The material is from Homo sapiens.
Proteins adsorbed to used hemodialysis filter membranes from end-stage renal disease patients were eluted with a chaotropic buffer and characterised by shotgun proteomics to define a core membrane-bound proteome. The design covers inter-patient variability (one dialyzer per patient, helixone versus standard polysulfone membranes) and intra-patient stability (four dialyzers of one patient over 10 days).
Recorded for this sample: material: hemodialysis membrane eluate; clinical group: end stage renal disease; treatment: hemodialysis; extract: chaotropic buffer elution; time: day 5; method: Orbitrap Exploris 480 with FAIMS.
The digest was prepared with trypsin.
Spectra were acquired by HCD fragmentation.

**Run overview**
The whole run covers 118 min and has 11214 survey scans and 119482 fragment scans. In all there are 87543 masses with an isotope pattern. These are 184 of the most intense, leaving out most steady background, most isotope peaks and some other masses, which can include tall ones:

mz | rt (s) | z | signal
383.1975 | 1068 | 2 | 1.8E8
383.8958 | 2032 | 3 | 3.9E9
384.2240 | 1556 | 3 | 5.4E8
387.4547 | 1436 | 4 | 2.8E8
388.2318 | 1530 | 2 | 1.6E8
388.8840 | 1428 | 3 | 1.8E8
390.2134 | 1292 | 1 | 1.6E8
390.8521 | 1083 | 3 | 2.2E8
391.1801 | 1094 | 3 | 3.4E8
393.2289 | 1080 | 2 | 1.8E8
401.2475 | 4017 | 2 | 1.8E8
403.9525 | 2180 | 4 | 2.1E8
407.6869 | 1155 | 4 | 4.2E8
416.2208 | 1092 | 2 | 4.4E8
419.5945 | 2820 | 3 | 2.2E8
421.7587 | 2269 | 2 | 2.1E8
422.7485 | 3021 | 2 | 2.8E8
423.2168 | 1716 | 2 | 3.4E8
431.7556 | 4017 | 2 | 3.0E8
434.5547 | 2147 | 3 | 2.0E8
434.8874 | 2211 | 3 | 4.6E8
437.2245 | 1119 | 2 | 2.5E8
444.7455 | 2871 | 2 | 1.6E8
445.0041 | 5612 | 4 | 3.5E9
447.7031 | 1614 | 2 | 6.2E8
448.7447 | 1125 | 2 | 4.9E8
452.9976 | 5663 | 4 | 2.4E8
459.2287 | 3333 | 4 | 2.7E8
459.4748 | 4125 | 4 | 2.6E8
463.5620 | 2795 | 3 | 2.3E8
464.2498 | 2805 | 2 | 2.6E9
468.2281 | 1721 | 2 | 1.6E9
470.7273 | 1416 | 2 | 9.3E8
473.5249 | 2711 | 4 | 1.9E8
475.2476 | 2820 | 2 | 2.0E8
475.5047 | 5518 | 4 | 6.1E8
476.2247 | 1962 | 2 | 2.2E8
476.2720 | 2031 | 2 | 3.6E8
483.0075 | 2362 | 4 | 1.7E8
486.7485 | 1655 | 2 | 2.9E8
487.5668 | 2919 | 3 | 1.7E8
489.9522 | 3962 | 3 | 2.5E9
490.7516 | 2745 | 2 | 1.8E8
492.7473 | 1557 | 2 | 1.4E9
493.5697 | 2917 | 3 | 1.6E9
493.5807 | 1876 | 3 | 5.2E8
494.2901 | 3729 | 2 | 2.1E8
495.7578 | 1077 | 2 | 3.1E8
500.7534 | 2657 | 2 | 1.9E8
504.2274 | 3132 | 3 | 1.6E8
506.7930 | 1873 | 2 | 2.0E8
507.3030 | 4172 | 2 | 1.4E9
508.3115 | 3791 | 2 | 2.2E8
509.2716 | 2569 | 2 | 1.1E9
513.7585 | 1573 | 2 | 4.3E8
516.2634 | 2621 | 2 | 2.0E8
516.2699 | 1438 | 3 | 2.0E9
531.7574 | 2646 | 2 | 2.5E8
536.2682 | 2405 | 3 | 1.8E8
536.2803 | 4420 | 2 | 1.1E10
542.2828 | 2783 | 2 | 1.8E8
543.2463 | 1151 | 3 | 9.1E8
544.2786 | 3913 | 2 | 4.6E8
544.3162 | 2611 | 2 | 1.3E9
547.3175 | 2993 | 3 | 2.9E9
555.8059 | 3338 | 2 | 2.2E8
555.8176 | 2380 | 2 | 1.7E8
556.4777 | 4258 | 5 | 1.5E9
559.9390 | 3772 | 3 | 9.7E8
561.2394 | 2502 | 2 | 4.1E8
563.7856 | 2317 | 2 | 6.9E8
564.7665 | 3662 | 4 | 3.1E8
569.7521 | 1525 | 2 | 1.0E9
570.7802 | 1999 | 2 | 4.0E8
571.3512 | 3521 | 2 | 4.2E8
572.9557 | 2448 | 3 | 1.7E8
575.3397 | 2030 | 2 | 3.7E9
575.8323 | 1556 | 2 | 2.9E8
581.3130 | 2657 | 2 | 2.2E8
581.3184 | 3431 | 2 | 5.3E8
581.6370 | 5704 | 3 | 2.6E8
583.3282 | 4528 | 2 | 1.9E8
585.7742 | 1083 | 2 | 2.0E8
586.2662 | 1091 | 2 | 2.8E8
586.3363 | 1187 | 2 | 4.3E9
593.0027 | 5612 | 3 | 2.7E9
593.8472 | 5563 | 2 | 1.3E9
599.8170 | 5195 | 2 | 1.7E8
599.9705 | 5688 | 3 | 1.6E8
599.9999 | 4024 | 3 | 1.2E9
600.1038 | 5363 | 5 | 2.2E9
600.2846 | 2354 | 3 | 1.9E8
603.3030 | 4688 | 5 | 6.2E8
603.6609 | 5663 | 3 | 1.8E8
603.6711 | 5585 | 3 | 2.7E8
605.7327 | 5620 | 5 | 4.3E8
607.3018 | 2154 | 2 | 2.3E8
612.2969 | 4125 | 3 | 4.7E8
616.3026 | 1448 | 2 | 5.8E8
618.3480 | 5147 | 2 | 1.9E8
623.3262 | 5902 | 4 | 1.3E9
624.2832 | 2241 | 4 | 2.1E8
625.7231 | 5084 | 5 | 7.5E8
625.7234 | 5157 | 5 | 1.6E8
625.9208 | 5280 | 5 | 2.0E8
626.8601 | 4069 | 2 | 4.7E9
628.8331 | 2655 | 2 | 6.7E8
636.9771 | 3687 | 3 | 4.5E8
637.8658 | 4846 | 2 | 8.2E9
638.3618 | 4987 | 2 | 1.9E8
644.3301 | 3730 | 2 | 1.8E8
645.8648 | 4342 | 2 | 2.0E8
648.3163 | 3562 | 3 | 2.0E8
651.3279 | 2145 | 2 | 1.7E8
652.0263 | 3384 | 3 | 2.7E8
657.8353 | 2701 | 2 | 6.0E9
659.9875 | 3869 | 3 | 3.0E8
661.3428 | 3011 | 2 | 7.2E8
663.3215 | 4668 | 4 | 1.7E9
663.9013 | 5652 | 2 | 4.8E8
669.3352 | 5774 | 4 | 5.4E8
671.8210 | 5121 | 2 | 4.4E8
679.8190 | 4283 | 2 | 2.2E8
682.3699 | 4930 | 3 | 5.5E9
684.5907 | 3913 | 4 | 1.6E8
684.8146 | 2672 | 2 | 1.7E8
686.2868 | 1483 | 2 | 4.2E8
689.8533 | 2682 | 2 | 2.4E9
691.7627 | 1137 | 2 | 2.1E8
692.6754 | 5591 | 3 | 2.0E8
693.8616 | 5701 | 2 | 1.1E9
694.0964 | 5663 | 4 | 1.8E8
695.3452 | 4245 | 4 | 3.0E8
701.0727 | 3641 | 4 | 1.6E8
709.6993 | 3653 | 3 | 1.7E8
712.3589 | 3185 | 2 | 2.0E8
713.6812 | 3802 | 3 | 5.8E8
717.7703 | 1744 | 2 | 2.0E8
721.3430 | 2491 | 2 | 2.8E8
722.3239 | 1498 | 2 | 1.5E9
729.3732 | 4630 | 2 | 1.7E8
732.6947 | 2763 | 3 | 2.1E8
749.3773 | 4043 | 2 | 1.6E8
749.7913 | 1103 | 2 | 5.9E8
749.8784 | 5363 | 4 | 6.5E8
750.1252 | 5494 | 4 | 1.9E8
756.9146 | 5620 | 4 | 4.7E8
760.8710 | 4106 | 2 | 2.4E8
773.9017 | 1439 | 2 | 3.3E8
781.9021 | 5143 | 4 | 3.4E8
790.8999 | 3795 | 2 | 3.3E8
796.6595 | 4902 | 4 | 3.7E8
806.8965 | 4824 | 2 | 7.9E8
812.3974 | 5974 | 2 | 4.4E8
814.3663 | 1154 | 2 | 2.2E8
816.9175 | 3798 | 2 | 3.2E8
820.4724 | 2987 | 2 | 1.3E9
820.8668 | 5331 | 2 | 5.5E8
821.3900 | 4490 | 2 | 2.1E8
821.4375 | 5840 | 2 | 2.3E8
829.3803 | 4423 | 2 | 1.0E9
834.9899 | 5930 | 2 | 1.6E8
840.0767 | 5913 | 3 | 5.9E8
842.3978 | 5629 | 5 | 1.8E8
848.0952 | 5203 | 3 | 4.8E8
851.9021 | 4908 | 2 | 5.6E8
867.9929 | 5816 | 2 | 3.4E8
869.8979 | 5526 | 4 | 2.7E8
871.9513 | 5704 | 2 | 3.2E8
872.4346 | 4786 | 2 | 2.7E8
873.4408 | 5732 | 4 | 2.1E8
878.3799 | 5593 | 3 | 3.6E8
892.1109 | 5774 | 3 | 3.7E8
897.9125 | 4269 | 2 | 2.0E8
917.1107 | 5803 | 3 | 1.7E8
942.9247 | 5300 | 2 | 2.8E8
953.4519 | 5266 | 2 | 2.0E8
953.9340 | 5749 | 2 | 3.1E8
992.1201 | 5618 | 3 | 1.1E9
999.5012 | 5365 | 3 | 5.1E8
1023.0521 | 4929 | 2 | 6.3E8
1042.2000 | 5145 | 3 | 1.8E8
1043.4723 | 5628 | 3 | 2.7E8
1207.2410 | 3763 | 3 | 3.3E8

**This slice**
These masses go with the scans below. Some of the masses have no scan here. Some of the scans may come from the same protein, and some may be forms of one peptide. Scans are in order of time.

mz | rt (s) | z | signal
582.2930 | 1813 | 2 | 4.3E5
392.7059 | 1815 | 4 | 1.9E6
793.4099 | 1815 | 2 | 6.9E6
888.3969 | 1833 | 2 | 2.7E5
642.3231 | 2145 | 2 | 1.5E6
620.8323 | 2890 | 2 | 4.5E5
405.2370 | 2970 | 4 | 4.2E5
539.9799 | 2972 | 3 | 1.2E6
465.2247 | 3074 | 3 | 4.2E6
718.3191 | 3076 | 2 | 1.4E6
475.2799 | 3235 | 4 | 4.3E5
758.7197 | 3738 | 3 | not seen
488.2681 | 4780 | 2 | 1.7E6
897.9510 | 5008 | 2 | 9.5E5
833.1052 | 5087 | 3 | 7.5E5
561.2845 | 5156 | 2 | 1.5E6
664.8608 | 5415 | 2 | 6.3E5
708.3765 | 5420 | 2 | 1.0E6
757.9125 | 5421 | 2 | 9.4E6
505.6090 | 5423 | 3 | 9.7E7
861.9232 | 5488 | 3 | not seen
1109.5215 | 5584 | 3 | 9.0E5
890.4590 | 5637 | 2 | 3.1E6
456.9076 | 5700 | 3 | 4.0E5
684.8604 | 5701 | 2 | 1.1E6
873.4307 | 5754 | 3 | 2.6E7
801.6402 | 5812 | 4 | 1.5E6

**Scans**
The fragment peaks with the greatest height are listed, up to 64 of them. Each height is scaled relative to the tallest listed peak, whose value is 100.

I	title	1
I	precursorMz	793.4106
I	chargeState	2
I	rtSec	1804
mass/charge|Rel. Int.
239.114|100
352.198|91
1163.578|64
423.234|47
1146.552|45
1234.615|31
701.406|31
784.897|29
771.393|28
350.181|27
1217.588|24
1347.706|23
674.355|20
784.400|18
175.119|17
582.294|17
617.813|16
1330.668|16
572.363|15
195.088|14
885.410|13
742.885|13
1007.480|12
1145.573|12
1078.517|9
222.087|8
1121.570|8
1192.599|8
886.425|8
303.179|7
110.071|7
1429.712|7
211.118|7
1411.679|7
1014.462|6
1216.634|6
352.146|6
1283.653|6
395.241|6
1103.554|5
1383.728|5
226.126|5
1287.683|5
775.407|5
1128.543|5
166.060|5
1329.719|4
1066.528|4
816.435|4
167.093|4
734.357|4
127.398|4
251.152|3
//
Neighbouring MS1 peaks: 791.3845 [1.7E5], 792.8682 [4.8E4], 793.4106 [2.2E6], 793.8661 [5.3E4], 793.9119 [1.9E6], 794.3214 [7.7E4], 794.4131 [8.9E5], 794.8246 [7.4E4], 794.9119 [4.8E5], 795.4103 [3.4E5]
Interpretation: THLAPYSDELRQR
Probability: 99%
Other candidates: none in contention
From: Apolipoprotein A-I (APOA1, P02647)
Identified fragments: 110.071 imm H, 175.119 y1, 211.118 a2, 239.114 b2, 251.152 int HL, 303.179 y2, 352.198 b3, 395.241 a4, 423.234 b4, 572.363 y4, 582.294 y9^2, 617.813 y10^2, 674.355 y11^2, 701.406 y5, 742.885 y12^2, 784.400 p-H2O^2, 784.897 p-NH3^2, 816.435 y6, 885.410 b8, 1014.462 b9, 1066.528 y8, 1145.573 y9-H2O, 1146.552 y9-NH3, 1163.578 y9, 1217.588 y10-NH3, 1234.615 y10, 1330.668 y11-NH3, 1347.706 y11

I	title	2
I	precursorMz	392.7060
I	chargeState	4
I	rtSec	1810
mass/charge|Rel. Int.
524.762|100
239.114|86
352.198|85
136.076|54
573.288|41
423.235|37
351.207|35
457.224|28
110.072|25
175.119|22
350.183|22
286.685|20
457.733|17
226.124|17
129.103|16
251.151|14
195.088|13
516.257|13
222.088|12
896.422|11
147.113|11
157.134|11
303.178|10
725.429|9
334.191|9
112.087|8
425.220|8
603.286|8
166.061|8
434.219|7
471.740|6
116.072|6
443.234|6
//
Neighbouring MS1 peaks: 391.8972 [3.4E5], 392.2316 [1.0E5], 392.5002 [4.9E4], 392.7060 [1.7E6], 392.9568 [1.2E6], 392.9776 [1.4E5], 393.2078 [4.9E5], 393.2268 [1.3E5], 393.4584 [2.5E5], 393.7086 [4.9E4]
Compared with scan 1, the neutral mass is about 18.01 Da lighter. Recurring here: that scan's b2, b3, b4, y1 and y2. Shifted by that mass, divided by the ion's charge: that scan's y9^2 to 573.288.
Interpretation: THLAPYS[-18.0106]DELRQR
Probability: 50%
Other candidates: THLAPYSD[-18.0106]ELRQR, probability 35%
The site of the modification is ambiguous.
From: Apolipoprotein A-I (APOA1, P02647)
Identified fragments, assuming the first: 110.072 imm H, 112.087 imm R-NH3, 136.076 imm Y, 175.119 y1, 239.114 b2, 251.151 int HL, 286.685 y4^2, 303.178 y2, 334.191 b3-H2O, 351.207 y5^2, 352.198 b3, 423.235 b4, 443.234 y7^2, 524.762 y8^2, 573.288 y9^2

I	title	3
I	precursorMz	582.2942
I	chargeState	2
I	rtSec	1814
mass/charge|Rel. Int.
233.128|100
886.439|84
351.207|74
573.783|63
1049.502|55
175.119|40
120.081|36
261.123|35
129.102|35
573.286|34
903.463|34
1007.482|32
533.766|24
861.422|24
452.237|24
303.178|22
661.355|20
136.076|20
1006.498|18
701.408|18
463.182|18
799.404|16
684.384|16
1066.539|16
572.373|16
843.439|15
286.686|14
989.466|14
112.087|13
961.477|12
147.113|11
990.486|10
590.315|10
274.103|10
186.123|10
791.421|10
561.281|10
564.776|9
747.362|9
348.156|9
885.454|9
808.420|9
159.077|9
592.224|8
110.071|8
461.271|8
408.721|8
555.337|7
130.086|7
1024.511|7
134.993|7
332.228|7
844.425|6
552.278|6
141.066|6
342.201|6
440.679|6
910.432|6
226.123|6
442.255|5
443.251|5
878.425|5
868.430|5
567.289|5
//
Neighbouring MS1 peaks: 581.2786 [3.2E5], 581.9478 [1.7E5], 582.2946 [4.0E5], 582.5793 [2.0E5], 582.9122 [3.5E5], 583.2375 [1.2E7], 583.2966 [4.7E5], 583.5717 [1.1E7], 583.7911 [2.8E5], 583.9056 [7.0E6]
Against scan 1, the neutral mass is about 422.23 Da lighter. The two peak together, so the shorter may have broken off the longer in the ion source. Recurring here: that scan's y1, y2, y5 and y8. Moved by the same mass: that scan's b8 to 463.182 (b4 here), b9 to 592.224 (b5 here).
Interpretation: PYSDELRQR
Probability: 99%
Other candidates: none in contention
From: Apolipoprotein A-I (APOA1, P02647)
Identified fragments: 112.087 imm R-NH3, 136.076 imm Y, 175.119 y1, 233.128 a2, 261.123 b2, 286.686 y4^2, 303.178 y2, 342.201 y5-H2O^2, 348.156 b3, 351.207 y5^2, 408.721 y6^2, 442.255 y3-NH3, 452.237 y7^2, 463.182 b4, 533.766 y8^2, 555.337 y4-NH3, 573.286 p-H2O^2, 573.783 p-NH3^2, 592.224 b5, 684.384 y5-NH3, 701.408 y5, 799.404 y6-NH3, 861.422 b7, 885.454 y7-H2O, 886.439 y7-NH3, 903.463 y7, 961.477 a8, 989.466 b8, 1049.502 y8-NH3, 1066.539 y8

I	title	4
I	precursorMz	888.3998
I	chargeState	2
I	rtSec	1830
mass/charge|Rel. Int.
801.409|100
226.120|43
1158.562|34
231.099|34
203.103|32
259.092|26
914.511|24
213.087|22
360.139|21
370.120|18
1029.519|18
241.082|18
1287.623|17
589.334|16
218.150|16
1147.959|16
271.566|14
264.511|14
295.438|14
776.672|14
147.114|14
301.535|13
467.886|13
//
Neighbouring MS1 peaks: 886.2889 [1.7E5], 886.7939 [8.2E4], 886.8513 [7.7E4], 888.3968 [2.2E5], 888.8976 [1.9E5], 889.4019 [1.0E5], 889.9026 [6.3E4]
Interpretation: TEEEEEDLPDAQTAAK
Probability: 99%
Other candidates: none in contention
From: Regulator of G-protein signaling 10 (RGS10, O43665)
Identified fragments: 147.114 y1, 203.103 a2, 213.087 b2-H2O, 218.150 y2, 231.099 b2, 241.082 int EE-H2O, 259.092 int EE, 360.139 b3, 589.334 y6, 801.409 y8, 914.511 y9, 1029.519 y10, 1158.562 y11, 1287.623 y12

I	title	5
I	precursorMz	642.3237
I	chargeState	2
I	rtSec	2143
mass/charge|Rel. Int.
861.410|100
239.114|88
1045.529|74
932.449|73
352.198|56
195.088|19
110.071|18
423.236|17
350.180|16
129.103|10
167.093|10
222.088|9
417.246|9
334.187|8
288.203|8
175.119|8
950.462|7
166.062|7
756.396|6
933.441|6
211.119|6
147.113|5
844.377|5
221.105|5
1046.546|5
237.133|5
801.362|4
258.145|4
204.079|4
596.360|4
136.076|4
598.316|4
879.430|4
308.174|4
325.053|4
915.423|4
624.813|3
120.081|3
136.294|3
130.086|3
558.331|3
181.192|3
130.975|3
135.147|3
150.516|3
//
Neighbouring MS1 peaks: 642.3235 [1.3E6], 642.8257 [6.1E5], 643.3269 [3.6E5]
Against scan 1, this peptide measures about 302.17 Da lighter. Recurring here: that scan's b2, b3, b4 and y1. Shifted by that mass: scan 1's y9 to 861.410 (y7 here), y10 to 932.449 (y8 here), y11 to 1045.529 (y9 here).
Interpretation: THLAPYS[-18.0106]DELR
Probability: 50%
Other candidates: THLAPYSD[-18.0106]ELR, probability 35%; other, probability 15%
The site of the modification is ambiguous.
From: Apolipoprotein A-I (APOA1, P02647)
Identified fragments, assuming the first: 110.071 imm H, 136.076 imm Y, 175.119 y1, 211.119 a2, 221.105 b2-H2O, 239.114 b2, 288.203 y2, 334.187 b3-H2O, 352.198 b3, 417.246 y3, 423.236 b4, 844.377 y7-NH3, 861.410 y7, 915.423 y8-NH3, 932.449 y8, 1045.529 y9

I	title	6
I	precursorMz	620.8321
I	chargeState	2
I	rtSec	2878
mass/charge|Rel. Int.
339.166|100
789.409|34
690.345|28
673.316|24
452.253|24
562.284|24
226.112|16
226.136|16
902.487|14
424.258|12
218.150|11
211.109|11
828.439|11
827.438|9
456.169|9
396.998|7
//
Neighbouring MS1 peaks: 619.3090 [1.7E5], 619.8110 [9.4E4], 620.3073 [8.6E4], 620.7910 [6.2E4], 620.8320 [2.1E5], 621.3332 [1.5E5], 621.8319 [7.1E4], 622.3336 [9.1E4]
Interpretation: unassigned

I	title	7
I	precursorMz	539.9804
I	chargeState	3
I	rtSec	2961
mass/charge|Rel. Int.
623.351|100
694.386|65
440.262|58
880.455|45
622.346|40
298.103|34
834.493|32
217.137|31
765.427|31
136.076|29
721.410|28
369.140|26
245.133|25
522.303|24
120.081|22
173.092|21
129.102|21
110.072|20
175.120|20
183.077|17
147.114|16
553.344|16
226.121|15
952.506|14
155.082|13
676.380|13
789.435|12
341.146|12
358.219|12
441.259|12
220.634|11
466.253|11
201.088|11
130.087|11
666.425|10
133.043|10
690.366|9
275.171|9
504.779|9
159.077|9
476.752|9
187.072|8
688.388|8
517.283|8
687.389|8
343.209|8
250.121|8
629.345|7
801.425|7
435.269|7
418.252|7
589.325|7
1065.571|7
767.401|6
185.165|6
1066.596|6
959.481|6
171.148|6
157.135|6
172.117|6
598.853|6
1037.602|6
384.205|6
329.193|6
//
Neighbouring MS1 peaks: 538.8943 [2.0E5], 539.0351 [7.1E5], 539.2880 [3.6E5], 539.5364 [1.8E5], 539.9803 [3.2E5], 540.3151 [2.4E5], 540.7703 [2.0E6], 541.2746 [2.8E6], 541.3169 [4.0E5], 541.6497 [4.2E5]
Interpretation: ALHRPDVYLLPPAR
Probability: 99%
Other candidates: none in contention
From: Immunoglobulin heavy constant mu (IGHM, P01871) (or a close relative)
Identified fragments: 110.072 imm H, 136.076 imm Y, 157.135 a2, 175.120 y1, 220.634 y4^2, 343.209 y3, 440.262 y4, 476.752 b8^2, 522.303 y9^2, 553.344 y5, 666.425 y6, 690.366 b6, 765.427 y13-NH3^2, 789.435 b7, 952.506 b8, 1065.571 b9

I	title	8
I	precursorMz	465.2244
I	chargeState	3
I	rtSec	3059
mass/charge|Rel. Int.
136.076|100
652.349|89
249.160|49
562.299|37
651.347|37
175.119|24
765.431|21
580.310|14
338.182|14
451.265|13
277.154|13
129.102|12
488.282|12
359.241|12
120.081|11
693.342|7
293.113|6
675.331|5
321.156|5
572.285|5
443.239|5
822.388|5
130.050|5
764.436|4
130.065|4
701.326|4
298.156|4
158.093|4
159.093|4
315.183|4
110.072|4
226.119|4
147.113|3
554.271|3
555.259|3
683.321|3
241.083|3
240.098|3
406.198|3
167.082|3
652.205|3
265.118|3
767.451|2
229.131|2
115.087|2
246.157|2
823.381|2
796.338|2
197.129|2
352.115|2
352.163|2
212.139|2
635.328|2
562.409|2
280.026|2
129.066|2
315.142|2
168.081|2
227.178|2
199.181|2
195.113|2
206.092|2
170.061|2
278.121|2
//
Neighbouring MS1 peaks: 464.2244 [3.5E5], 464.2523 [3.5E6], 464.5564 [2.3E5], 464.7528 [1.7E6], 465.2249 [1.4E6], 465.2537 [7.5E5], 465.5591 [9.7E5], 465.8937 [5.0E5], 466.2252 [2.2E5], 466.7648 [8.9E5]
Interpretation: KWQEEME[-18.0106]LYR
Probability: 80%
Other candidates: other, probability 20%
From: Apolipoprotein A-I (APOA1, P02647), if the peptide is right
Identified fragments: 136.076 imm Y, 158.093 b2^2, 159.093 imm W, 175.119 y1, 249.160 int LY-CO, 277.154 int LY, 298.156 b2-NH3, 315.142 int WQ, 315.183 b2, 321.156 y2-NH3, 338.182 y2, 443.239 b3, 451.265 y3, 554.271 b4-H2O, 555.259 b4-NH3, 562.299 y4, 572.285 b4, 675.331 y5-H2O, 683.321 b5-H2O, 693.342 y5, 701.326 b5, 822.388 y6

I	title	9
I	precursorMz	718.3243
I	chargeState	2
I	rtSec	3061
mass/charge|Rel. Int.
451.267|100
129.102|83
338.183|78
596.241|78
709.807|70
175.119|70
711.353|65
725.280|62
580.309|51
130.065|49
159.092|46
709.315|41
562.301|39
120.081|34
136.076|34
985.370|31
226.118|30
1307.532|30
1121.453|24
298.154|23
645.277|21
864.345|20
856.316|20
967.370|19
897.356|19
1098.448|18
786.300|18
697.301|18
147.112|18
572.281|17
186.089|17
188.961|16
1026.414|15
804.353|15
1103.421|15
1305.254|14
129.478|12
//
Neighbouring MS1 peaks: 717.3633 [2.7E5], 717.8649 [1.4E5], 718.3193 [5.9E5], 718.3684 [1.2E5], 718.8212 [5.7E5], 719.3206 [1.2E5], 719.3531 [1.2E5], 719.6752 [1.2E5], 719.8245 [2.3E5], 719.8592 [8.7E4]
Interpretation: KWQEEMELYR plus an aluminium ion in place of three protons (+23.958 Da), site not determined
Probability: 90%
Other candidates: none in contention
From: Apolipoprotein A-I (APOA1, P02647)
Identified fragments: 136.076 imm Y, 159.092 imm W, 175.119 y1, 298.154 b2-NH3, 338.183 y2, 451.267 y3, 562.301 y4-H2O, 572.281 b4, 580.309 y4, 709.315 p-H2O^2, 709.807 p-NH3^2, 711.353 y5, 725.280 b5, 856.316 b6, 864.345 y6, 967.370 b7-H2O, 985.370 b7, 1098.448 b8, 1121.453 y8, 1307.532 y9

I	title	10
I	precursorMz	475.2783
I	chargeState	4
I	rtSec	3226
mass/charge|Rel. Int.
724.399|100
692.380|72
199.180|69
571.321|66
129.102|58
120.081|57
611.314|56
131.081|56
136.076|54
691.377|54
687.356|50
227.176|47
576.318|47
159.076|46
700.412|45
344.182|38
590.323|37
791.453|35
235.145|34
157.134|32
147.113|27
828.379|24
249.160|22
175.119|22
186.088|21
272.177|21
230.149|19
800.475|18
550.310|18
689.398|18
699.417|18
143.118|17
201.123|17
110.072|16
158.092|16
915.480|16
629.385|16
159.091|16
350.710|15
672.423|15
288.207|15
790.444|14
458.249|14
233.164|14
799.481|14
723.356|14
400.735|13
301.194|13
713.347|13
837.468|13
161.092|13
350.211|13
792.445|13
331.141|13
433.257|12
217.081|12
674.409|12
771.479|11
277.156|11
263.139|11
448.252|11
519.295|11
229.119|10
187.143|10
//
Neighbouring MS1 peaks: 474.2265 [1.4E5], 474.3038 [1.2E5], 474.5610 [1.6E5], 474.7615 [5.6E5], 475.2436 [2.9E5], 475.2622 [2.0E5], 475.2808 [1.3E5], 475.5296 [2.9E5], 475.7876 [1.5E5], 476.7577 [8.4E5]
Interpretation: LYRPVAVALDTKGPEIR
Probability: 99%
Other candidates: none in contention
From: Pyruvate kinase PKM (PKM, P14618)
Identified fragments: 136.076 imm Y, 158.092 y1-NH3, 175.119 y1, 249.160 a2, 277.156 b2, 288.207 y2, 350.211 y6^2, 350.710 b6^2, 400.735 y7^2, 433.257 b3, 458.249 y8^2, 550.310 y10^2, 571.321 y5, 629.385 b5, 672.423 a6, 699.417 y6, 700.412 b6, 799.481 b7, 800.475 y7, 915.480 y8

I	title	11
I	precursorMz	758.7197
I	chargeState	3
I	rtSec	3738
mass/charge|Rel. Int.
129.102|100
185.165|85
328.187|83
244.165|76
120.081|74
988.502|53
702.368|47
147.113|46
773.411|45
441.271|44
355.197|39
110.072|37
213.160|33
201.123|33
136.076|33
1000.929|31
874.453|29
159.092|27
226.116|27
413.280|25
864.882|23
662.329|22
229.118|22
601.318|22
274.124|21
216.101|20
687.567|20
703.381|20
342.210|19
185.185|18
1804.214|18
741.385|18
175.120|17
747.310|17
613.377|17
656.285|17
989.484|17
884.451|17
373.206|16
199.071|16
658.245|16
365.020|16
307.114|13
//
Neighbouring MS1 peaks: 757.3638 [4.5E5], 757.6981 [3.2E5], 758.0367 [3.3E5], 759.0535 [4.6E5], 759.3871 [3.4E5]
Interpretation: IVDIIDTTGSGDVNTATEVEPK
Probability: 99%
Other candidates: none in contention
From: Tripeptidyl-peptidase 2 (TPP2, P29144)
Identified fragments: 129.102 y1-H2O, 147.113 y1, 185.165 a2, 201.123 int DI-CO, 213.160 b2, 229.118 int DI, 244.165 y2, 328.187 b3, 355.197 y3-H2O, 373.206 y3, 441.271 b4, 601.318 y5, 702.368 y6, 773.411 y7, 874.453 y8, 988.502 y9

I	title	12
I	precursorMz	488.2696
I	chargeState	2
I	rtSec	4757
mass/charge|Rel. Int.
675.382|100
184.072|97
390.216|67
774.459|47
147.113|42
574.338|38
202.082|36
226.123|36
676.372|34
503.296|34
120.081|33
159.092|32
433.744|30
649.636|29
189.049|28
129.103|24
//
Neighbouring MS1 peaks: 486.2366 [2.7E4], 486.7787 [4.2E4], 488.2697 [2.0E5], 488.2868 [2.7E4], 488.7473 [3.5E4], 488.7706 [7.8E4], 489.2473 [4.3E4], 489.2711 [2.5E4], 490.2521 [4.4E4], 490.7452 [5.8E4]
Interpretation: NSVTLQWK
Probability: 90%
Other candidates: none in contention
From: Titin (TTN, Q8WZ42)
Identified fragments: 129.103 y1-H2O, 147.113 y1, 159.092 imm W, 184.072 b2-H2O, 202.082 b2, 574.338 y4, 675.382 y5, 774.459 y6

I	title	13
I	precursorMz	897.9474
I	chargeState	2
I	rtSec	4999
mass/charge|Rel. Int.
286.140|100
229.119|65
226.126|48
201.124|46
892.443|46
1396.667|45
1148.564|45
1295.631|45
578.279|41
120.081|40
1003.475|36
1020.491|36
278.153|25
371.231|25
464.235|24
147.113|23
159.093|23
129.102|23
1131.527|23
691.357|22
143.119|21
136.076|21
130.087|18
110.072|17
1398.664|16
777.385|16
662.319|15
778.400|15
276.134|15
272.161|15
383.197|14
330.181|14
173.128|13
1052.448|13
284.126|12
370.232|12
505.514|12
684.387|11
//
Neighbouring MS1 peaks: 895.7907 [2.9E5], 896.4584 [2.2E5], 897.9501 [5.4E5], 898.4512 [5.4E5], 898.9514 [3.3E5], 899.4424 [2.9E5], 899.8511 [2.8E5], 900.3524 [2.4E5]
Interpretation: VEGLTFQQNSLNWMK
Probability: 99%
Other candidates: none in contention
From: Angiotensinogen (AGT, P01019)
Identified fragments: 120.081 imm F, 129.102 y1-H2O, 130.087 y1-NH3, 147.113 y1, 159.093 imm W, 201.124 a2, 229.119 b2, 272.161 int GLT, 276.134 int FQ, 278.153 y2, 286.140 b3, 464.235 y3, 578.279 y4, 691.357 y5, 778.400 y6, 892.443 y7, 1003.475 y8-NH3, 1020.491 y8, 1131.527 y9-NH3, 1148.564 y9, 1295.631 y10, 1396.667 y11

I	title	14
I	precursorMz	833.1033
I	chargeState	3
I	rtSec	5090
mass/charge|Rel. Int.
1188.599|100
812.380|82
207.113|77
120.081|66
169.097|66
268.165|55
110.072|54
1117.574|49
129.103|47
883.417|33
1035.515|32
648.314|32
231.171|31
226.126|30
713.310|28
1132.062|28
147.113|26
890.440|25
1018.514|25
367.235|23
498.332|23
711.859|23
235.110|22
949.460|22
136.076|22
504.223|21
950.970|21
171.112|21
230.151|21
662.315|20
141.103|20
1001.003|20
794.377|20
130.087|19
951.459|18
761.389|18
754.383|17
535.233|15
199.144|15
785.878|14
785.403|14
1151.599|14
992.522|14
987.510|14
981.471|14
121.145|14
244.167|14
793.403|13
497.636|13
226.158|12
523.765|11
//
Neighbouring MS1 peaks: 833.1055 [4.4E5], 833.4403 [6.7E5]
Interpretation: AYYHLLEQVAPKGDEEGVPAVVI
Probability: 99%
Other candidates: none in contention
From: Plastin-2 (LCP1, P13796)
Identified fragments: 110.072 imm H, 136.076 imm Y, 207.113 a2, 231.171 y2, 235.110 b2, 268.165 int VAP, 367.235 int VPAV, 498.332 y5, 535.233 b4, 648.314 b5, 761.389 b6, 793.403 b14^2, 890.440 b7, 950.970 b17^2, 1018.514 b8, 1117.574 b9, 1188.599 b10

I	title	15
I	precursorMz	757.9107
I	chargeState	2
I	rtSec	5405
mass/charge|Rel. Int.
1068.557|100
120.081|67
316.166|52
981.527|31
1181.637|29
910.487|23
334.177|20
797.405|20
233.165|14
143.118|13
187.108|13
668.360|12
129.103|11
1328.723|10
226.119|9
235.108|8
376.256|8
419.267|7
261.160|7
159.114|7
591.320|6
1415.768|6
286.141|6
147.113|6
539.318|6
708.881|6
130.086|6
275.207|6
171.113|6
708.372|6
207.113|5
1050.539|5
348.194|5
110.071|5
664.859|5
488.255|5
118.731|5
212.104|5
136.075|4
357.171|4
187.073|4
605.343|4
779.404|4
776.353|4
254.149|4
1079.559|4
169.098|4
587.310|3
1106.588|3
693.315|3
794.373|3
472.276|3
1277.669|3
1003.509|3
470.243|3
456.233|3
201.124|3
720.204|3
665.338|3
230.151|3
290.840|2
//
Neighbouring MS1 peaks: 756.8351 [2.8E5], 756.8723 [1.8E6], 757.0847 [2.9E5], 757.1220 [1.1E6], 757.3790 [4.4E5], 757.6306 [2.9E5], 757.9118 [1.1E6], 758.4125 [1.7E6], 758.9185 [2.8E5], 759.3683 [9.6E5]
Interpretation: VSFLSALEEYTKK
Probability: 99%
Other candidates: none in contention
From: Apolipoprotein A-I (APOA1, P02647)
Identified fragments: 120.081 imm F, 129.103 y1-H2O, 130.086 y1-NH3, 136.075 imm Y, 147.113 y1, 159.114 a2, 169.098 b2-H2O, 187.108 b2, 201.124 int LS, 207.113 int SF-CO, 230.151 int TK, 233.165 int FL-CO, 235.108 int SF, 261.160 int FL, 275.207 y2, 316.166 b3-H2O, 334.177 b3, 348.194 int SFL, 376.256 y3, 539.318 y4, 591.320 y10^2, 664.859 y11^2, 668.360 y5, 708.372 y12^2, 779.404 y6-H2O, 797.405 y6, 910.487 y7, 981.527 y8, 1050.539 y9-H2O, 1068.557 y9, 1181.637 y10, 1328.723 y11

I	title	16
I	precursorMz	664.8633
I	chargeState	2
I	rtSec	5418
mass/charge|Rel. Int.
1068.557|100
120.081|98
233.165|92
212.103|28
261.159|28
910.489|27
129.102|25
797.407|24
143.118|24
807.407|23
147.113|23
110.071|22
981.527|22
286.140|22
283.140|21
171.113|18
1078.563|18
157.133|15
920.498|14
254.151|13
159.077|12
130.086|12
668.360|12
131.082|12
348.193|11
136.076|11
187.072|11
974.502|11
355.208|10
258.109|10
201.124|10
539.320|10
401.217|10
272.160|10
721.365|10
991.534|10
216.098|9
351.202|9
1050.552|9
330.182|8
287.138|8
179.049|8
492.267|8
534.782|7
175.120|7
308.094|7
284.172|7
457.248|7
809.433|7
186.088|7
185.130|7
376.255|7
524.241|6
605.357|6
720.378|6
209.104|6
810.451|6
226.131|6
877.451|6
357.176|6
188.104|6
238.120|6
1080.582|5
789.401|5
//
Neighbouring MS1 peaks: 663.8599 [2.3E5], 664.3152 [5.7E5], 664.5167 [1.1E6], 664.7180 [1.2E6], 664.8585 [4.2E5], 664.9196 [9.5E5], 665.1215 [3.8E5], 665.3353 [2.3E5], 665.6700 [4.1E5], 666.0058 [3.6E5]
Against scan 15, this peptide measures about 186.09 Da lighter. Shared peaks include that scan's y1, y3, y4, y5, y6, y7, y8 and y9.
Interpretation: FLSALEEYTKK
Probability: 99%
Other candidates: none in contention
From: Apolipoprotein A-I (APOA1, P02647)
Identified fragments: 120.081 imm F, 129.102 y1-H2O, 130.086 y1-NH3, 131.082 int SA-CO, 136.076 imm Y, 147.113 y1, 157.133 int AL-CO, 159.077 int SA, 185.130 int AL, 201.124 int LS, 233.165 a2, 254.151 int LSA-H2O, 261.159 b2, 272.160 int LSA, 330.182 b3-H2O, 348.193 b3, 376.255 y3, 401.217 b4-H2O, 534.782 y9^2, 539.320 y4, 668.360 y5, 797.407 y6, 910.489 y7, 981.527 y8, 1050.552 y9-H2O, 1068.557 y9

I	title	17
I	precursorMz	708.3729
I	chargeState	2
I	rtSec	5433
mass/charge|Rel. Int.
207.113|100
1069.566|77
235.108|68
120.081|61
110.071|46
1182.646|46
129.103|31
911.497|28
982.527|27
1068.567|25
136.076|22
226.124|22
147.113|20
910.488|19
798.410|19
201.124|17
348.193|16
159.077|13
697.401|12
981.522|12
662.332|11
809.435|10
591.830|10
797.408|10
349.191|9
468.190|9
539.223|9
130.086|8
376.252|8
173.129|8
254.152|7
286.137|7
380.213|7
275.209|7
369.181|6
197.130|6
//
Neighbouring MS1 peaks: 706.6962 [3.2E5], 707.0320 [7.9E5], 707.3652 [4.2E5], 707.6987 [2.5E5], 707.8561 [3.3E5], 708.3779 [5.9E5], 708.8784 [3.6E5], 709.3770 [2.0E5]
Compared with scan 16, this peptide measures about 87.02 Da heavier. The peaks in common include scan 16's y1, y3, y6, y7, y8 and y9.
Interpretation: SFLSALEEYTKK
Probability: 99%
Other candidates: none in contention
From: Apolipoprotein A-I (APOA1, P02647)
Identified fragments: 120.081 imm F, 129.103 y1-H2O, 130.086 y1-NH3, 136.076 imm Y, 147.113 y1, 159.077 int SA, 173.129 int LS-CO, 201.124 int LS, 207.113 a2, 235.108 b2, 275.209 y2, 348.193 b3, 376.252 y3, 797.408 y6, 910.488 y7, 981.522 y8, 1068.567 y9

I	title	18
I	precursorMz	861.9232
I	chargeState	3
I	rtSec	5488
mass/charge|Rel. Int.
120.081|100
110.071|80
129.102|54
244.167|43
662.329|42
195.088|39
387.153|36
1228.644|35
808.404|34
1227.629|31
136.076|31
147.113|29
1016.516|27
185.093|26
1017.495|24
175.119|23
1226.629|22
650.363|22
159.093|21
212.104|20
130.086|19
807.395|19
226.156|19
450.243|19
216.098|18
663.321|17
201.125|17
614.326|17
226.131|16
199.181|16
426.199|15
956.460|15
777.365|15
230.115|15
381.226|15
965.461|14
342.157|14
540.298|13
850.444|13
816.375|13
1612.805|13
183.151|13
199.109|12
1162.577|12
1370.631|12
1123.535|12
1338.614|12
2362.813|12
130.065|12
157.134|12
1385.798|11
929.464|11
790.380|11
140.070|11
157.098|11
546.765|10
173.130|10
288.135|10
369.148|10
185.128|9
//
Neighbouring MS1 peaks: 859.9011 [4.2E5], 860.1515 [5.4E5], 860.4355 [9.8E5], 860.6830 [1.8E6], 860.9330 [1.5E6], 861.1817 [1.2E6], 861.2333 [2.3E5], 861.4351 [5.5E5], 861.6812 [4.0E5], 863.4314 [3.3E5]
Interpretation: unknown

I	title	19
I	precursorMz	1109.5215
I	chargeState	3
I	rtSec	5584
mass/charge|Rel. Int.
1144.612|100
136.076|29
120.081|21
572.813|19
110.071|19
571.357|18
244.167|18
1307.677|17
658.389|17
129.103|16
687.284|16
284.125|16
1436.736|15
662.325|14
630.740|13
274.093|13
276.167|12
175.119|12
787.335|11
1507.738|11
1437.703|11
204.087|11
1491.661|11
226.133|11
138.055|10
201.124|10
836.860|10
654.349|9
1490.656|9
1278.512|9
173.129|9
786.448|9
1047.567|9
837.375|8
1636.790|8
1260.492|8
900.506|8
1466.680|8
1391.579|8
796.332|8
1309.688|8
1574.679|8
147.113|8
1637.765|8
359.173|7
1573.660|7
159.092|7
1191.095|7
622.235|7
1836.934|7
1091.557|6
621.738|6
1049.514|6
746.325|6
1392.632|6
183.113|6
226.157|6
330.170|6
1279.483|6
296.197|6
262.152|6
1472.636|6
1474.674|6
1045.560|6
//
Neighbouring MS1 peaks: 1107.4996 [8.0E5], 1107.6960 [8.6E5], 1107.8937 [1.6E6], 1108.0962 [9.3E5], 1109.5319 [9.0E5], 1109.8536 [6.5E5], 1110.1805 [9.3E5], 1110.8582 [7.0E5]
Interpretation: C[+39.9949]KPEDTAC[+57.0215]MTTLVTVEAEYPFNQSPVVTR
Probability: 60%
Other candidates: other, probability 40%
From: Secreted Ly-6/uPAR-related protein 1 (SLURP1, P55000), if the peptide is right
Identified fragments: 120.081 imm F, 136.076 imm Y, 173.129 int VT-CO, 175.119 y1, 183.113 int VT-H2O, 201.124 int VT, 226.157 int KP, 276.167 y2, 296.197 int PVV, 359.173 int PFN, 571.357 y5, 572.813 y10^2, 630.740 b11-H2O^2, 654.349 y11^2, 658.389 y6, 687.284 b12-H2O^2, 786.448 y7, 787.335 b14-H2O^2, 796.332 b14^2, 836.860 b15-H2O^2, 837.375 b15-NH3^2, 900.506 y8, 1047.567 y9, 1144.612 y10, 1260.492 b11-H2O, 1307.677 y11, 1391.579 b12, 1436.736 y12, 1472.636 b13-H2O, 1490.656 b13, 1491.661 b13 M+1, 1507.738 y13, 1573.660 b14-H2O, 1574.679 b14-NH3, 1636.790 y14, 1836.934 y16

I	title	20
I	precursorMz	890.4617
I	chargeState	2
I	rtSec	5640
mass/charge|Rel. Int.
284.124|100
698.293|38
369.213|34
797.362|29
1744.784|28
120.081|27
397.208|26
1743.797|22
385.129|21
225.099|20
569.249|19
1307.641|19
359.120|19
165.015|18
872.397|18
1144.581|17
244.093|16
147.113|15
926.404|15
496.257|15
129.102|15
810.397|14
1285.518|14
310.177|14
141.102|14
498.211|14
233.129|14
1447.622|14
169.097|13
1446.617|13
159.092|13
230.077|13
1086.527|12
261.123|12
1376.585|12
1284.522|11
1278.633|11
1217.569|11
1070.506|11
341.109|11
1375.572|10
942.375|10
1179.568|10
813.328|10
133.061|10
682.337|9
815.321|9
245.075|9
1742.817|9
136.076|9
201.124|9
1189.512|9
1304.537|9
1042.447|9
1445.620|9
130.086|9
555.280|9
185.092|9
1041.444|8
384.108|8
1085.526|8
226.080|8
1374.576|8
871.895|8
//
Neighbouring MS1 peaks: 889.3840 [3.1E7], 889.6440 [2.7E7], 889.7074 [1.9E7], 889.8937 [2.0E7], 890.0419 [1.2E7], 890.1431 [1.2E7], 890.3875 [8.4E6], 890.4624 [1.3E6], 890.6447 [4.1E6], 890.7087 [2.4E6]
Interpretation: VLPYYSSYYWIGIR
Probability: 60%
Other candidates: other, probability 40%
From: P-selectin (SELP, P16109), if the peptide is right
Identified fragments: 136.076 imm Y, 159.092 imm W, 810.397 b7, 1144.581 y9, 1307.641 y10

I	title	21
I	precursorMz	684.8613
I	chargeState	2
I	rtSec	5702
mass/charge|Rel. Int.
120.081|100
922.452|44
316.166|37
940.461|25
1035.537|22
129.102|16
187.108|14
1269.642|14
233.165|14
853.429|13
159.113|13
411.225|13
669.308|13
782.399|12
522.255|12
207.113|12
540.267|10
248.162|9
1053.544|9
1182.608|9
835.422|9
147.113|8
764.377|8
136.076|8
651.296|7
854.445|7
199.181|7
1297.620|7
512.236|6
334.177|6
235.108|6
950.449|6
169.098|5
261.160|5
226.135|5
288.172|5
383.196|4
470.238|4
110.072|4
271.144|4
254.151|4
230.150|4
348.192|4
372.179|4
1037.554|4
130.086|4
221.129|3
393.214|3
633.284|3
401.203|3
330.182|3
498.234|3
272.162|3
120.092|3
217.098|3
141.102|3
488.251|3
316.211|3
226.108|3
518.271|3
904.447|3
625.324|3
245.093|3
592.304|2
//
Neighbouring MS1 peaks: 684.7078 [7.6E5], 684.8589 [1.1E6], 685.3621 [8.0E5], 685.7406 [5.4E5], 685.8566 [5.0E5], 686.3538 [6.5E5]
Compared with scan 15, the neutral mass is about 146.10 Da lighter. Recurring here: scan 15's b2, b3 and y1. Moved by the same mass, divided by the ion's charge: scan 15's y9 to 922.452 (y8 here), y10 to 1035.537 (y9 here), y10^2 to 518.271 (y9^2 here), y11 to 1182.608 (y10 here).
Interpretation: VSFLS[-18.0106]ALEEYTK
Probability: 85%
Other candidates: other, probability 15%
From: Apolipoprotein A-I (APOA1, P02647)
Identified fragments: 120.081 imm F, 129.102 y1-H2O, 130.086 y1-NH3, 136.076 imm Y, 147.113 y1, 159.113 a2, 169.098 b2-H2O, 187.108 b2, 207.113 int SF-CO, 217.098 int SF-H2O, 230.150 y2-H2O, 233.165 int FL-CO, 235.108 int SF, 248.162 y2, 254.151 int LS[-18.0106]A, 261.160 int FL, 316.166 b3-H2O, 330.182 int FLS[-18.0106], 334.177 b3, 348.192 int SFL, 372.179 int LEE, 383.196 int S[-18.0106]ALE, 393.214 y3-H2O, 411.225 y3, 518.271 y9^2, 522.255 y4-H2O, 540.267 y4, 651.296 y5-H2O, 669.308 y5, 764.377 y6-H2O, 782.399 y6, 835.422 y7-H2O, 853.429 y7, 904.447 y8-H2O, 922.452 y8, 1035.537 y9, 1182.608 y10, 1269.642 y11

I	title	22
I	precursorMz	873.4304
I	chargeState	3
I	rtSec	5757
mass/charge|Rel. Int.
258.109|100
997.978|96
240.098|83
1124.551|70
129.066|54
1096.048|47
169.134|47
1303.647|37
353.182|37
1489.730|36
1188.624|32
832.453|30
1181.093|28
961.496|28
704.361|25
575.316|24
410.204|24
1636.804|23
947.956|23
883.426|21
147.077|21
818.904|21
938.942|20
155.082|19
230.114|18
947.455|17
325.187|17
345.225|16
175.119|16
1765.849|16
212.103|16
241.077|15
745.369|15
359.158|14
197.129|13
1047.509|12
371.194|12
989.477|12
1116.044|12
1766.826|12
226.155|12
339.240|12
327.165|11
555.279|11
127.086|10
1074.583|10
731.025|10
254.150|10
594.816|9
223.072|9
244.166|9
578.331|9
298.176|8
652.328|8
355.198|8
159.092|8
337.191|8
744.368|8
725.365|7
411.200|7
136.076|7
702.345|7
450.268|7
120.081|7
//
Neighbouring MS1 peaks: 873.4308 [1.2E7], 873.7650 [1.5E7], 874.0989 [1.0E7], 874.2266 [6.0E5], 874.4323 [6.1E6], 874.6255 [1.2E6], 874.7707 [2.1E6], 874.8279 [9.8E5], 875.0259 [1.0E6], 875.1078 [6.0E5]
Interpretation: EQLGPVTQEFWDNLEKETEGLR
Probability: 99%
Other candidates: none in contention
From: Apolipoprotein A-I (APOA1, P02647)
Identified fragments: 120.081 imm F, 127.086 int GP-CO, 155.082 int GP, 159.092 imm W, 169.134 int PV-CO, 175.119 y1, 197.129 int PV, 230.114 a2, 240.098 b2-H2O, 254.150 int GPV, 258.109 b2, 298.176 int PVT, 345.225 y3, 353.182 b3-H2O, 355.198 int GPVT, 359.158 int TQE, 371.194 b3, 410.204 b4-H2O, 555.279 int PVTQE, 575.316 y5, 594.816 y10^2, 652.328 y11^2, 702.345 int PVTQEF, 704.361 y6, 745.369 y12^2, 818.904 y13^2, 832.453 y7, 883.426 y14^2, 938.942 y15-NH3^2, 947.455 y15^2, 947.956 y15^2 M+1, 961.496 y8, 997.978 y16^2, 1047.509 y17^2, 1074.583 y9, 1096.048 y18^2, 1116.044 y19-NH3^2, 1124.551 y19^2, 1181.093 y20^2, 1188.624 y10, 1303.647 y11, 1489.730 y12, 1636.804 y13, 1765.849 y14

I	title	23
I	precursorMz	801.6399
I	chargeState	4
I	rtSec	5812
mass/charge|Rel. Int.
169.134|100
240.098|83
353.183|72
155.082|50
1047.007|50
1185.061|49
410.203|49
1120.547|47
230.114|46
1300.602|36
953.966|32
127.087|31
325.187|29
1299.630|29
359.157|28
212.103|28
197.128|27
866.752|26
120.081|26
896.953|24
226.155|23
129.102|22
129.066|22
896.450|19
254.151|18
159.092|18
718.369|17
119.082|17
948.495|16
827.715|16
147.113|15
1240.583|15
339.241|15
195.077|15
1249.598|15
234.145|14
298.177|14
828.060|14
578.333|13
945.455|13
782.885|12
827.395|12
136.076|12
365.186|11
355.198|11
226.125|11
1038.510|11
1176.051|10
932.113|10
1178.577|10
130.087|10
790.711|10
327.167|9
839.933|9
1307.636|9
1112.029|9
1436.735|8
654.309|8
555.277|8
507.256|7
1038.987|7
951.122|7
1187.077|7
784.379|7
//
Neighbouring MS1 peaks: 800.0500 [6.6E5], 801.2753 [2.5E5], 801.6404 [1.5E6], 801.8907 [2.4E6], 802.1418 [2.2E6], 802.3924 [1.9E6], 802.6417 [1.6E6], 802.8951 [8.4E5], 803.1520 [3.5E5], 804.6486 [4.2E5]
Interpretation: [-18.0106]-EQLGPVTQEFWDNLEKETEGLRQEMSK
Probability: 75%
Other candidates: other, probability 25%
From: Apolipoprotein A-I (APOA1, P02647), if the peptide is right
Identified fragments: 120.081 imm F, 127.087 int GP-CO, 129.102 y1-H2O, 130.087 y1-NH3, 147.113 y1, 155.082 int GP, 159.092 imm W, 169.134 int PV-CO, 197.128 int PV, 212.103 a2, 230.114 int TQ, 234.145 y2, 240.098 b2, 254.151 int GPV, 298.177 int PVT, 325.187 a3, 353.183 b3, 355.198 int GPVT, 359.157 int TQE, 365.186 y3, 410.203 b4, 507.256 b5, 555.277 int PVTQE, 654.309 y11^2, 718.369 y12^2, 782.885 y13^2, 866.752 y21^3, 896.450 y15^2, 896.953 y15^2 M+1, 932.113 y23^3, 945.455 y16-NH3^2, 948.495 y8, 951.122 y24^3, 953.966 y16^2, 1047.007 y17^2, 1112.029 y18-NH3^2, 1120.547 y18^2, 1176.051 y19-H2O^2, 1178.577 y10, 1185.061 y19^2, 1240.583 y20-NH3^2, 1299.630 y21^2, 1307.636 y11

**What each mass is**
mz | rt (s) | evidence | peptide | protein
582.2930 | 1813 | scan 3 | PYSDELRQR | APOA1
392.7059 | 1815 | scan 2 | THLAPYS[-18.0106]DELRQR (site uncertain) | APOA1
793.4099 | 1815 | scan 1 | THLAPYSDELRQR | APOA1
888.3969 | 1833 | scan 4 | TEEEEEDLPDAQTAAK | RGS10
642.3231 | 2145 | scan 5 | THLAPYS[-18.0106]DELR (site uncertain) | APOA1
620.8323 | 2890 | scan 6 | not assigned | -
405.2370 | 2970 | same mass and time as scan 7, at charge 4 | ALHRPDVYLLPPAR | IGHM (or a close relative)
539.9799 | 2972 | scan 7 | ALHRPDVYLLPPAR | IGHM (or a close relative)
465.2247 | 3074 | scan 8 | KWQEEME[-18.0106]LYR (uncertain) | APOA1, if the peptide is right
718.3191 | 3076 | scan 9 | KWQEEMELYR with an aluminium ion in place of three protons (+23.958 Da); the site is not settled | APOA1
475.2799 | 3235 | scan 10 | LYRPVAVALDTKGPEIR | PKM
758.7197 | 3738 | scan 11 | IVDIIDTTGSGDVNTATEVEPK | TPP2
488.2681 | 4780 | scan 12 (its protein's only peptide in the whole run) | NSVTLQWK | TTN (rests on one peptide)
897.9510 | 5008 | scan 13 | VEGLTFQQNSLNWMK | AGT
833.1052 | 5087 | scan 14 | AYYHLLEQVAPKGDEEGVPAVVI | LCP1
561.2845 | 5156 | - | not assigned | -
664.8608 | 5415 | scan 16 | FLSALEEYTKK | APOA1
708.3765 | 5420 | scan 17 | SFLSALEEYTKK | APOA1
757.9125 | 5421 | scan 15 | VSFLSALEEYTKK | APOA1
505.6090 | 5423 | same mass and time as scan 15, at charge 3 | VSFLSALEEYTKK | APOA1
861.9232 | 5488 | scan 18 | not assigned | -
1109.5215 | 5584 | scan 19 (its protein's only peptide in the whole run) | C[+39.9949]KPEDTAC[+57.0215]MTTLVTVEAEYPFNQSPVVTR (uncertain) | SLURP1, if the peptide is right (rests on one peptide)
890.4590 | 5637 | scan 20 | VLPYYSSYYWIGIR (uncertain) | SELP, if the peptide is right
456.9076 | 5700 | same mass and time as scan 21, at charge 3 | VSFLS[-18.0106]ALEEYTK | APOA1
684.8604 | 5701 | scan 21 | VSFLS[-18.0106]ALEEYTK | APOA1
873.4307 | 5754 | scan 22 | EQLGPVTQEFWDNLEKETEGLR | APOA1
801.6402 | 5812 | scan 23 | [-18.0106]-EQLGPVTQEFWDNLEKETEGLRQEMSK (uncertain) | APOA1, if the peptide is right

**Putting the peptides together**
- Scans 1, 2, 3, 5, 9, 15, 16, 17, 21 and 22: 9 peptides of Apolipoprotein A-I (APOA1, P02647). These scans cover residues 86-107, 131-140, 185-197 and 251-263 of its 267 residues. Scans 8 and 23 may belong here too.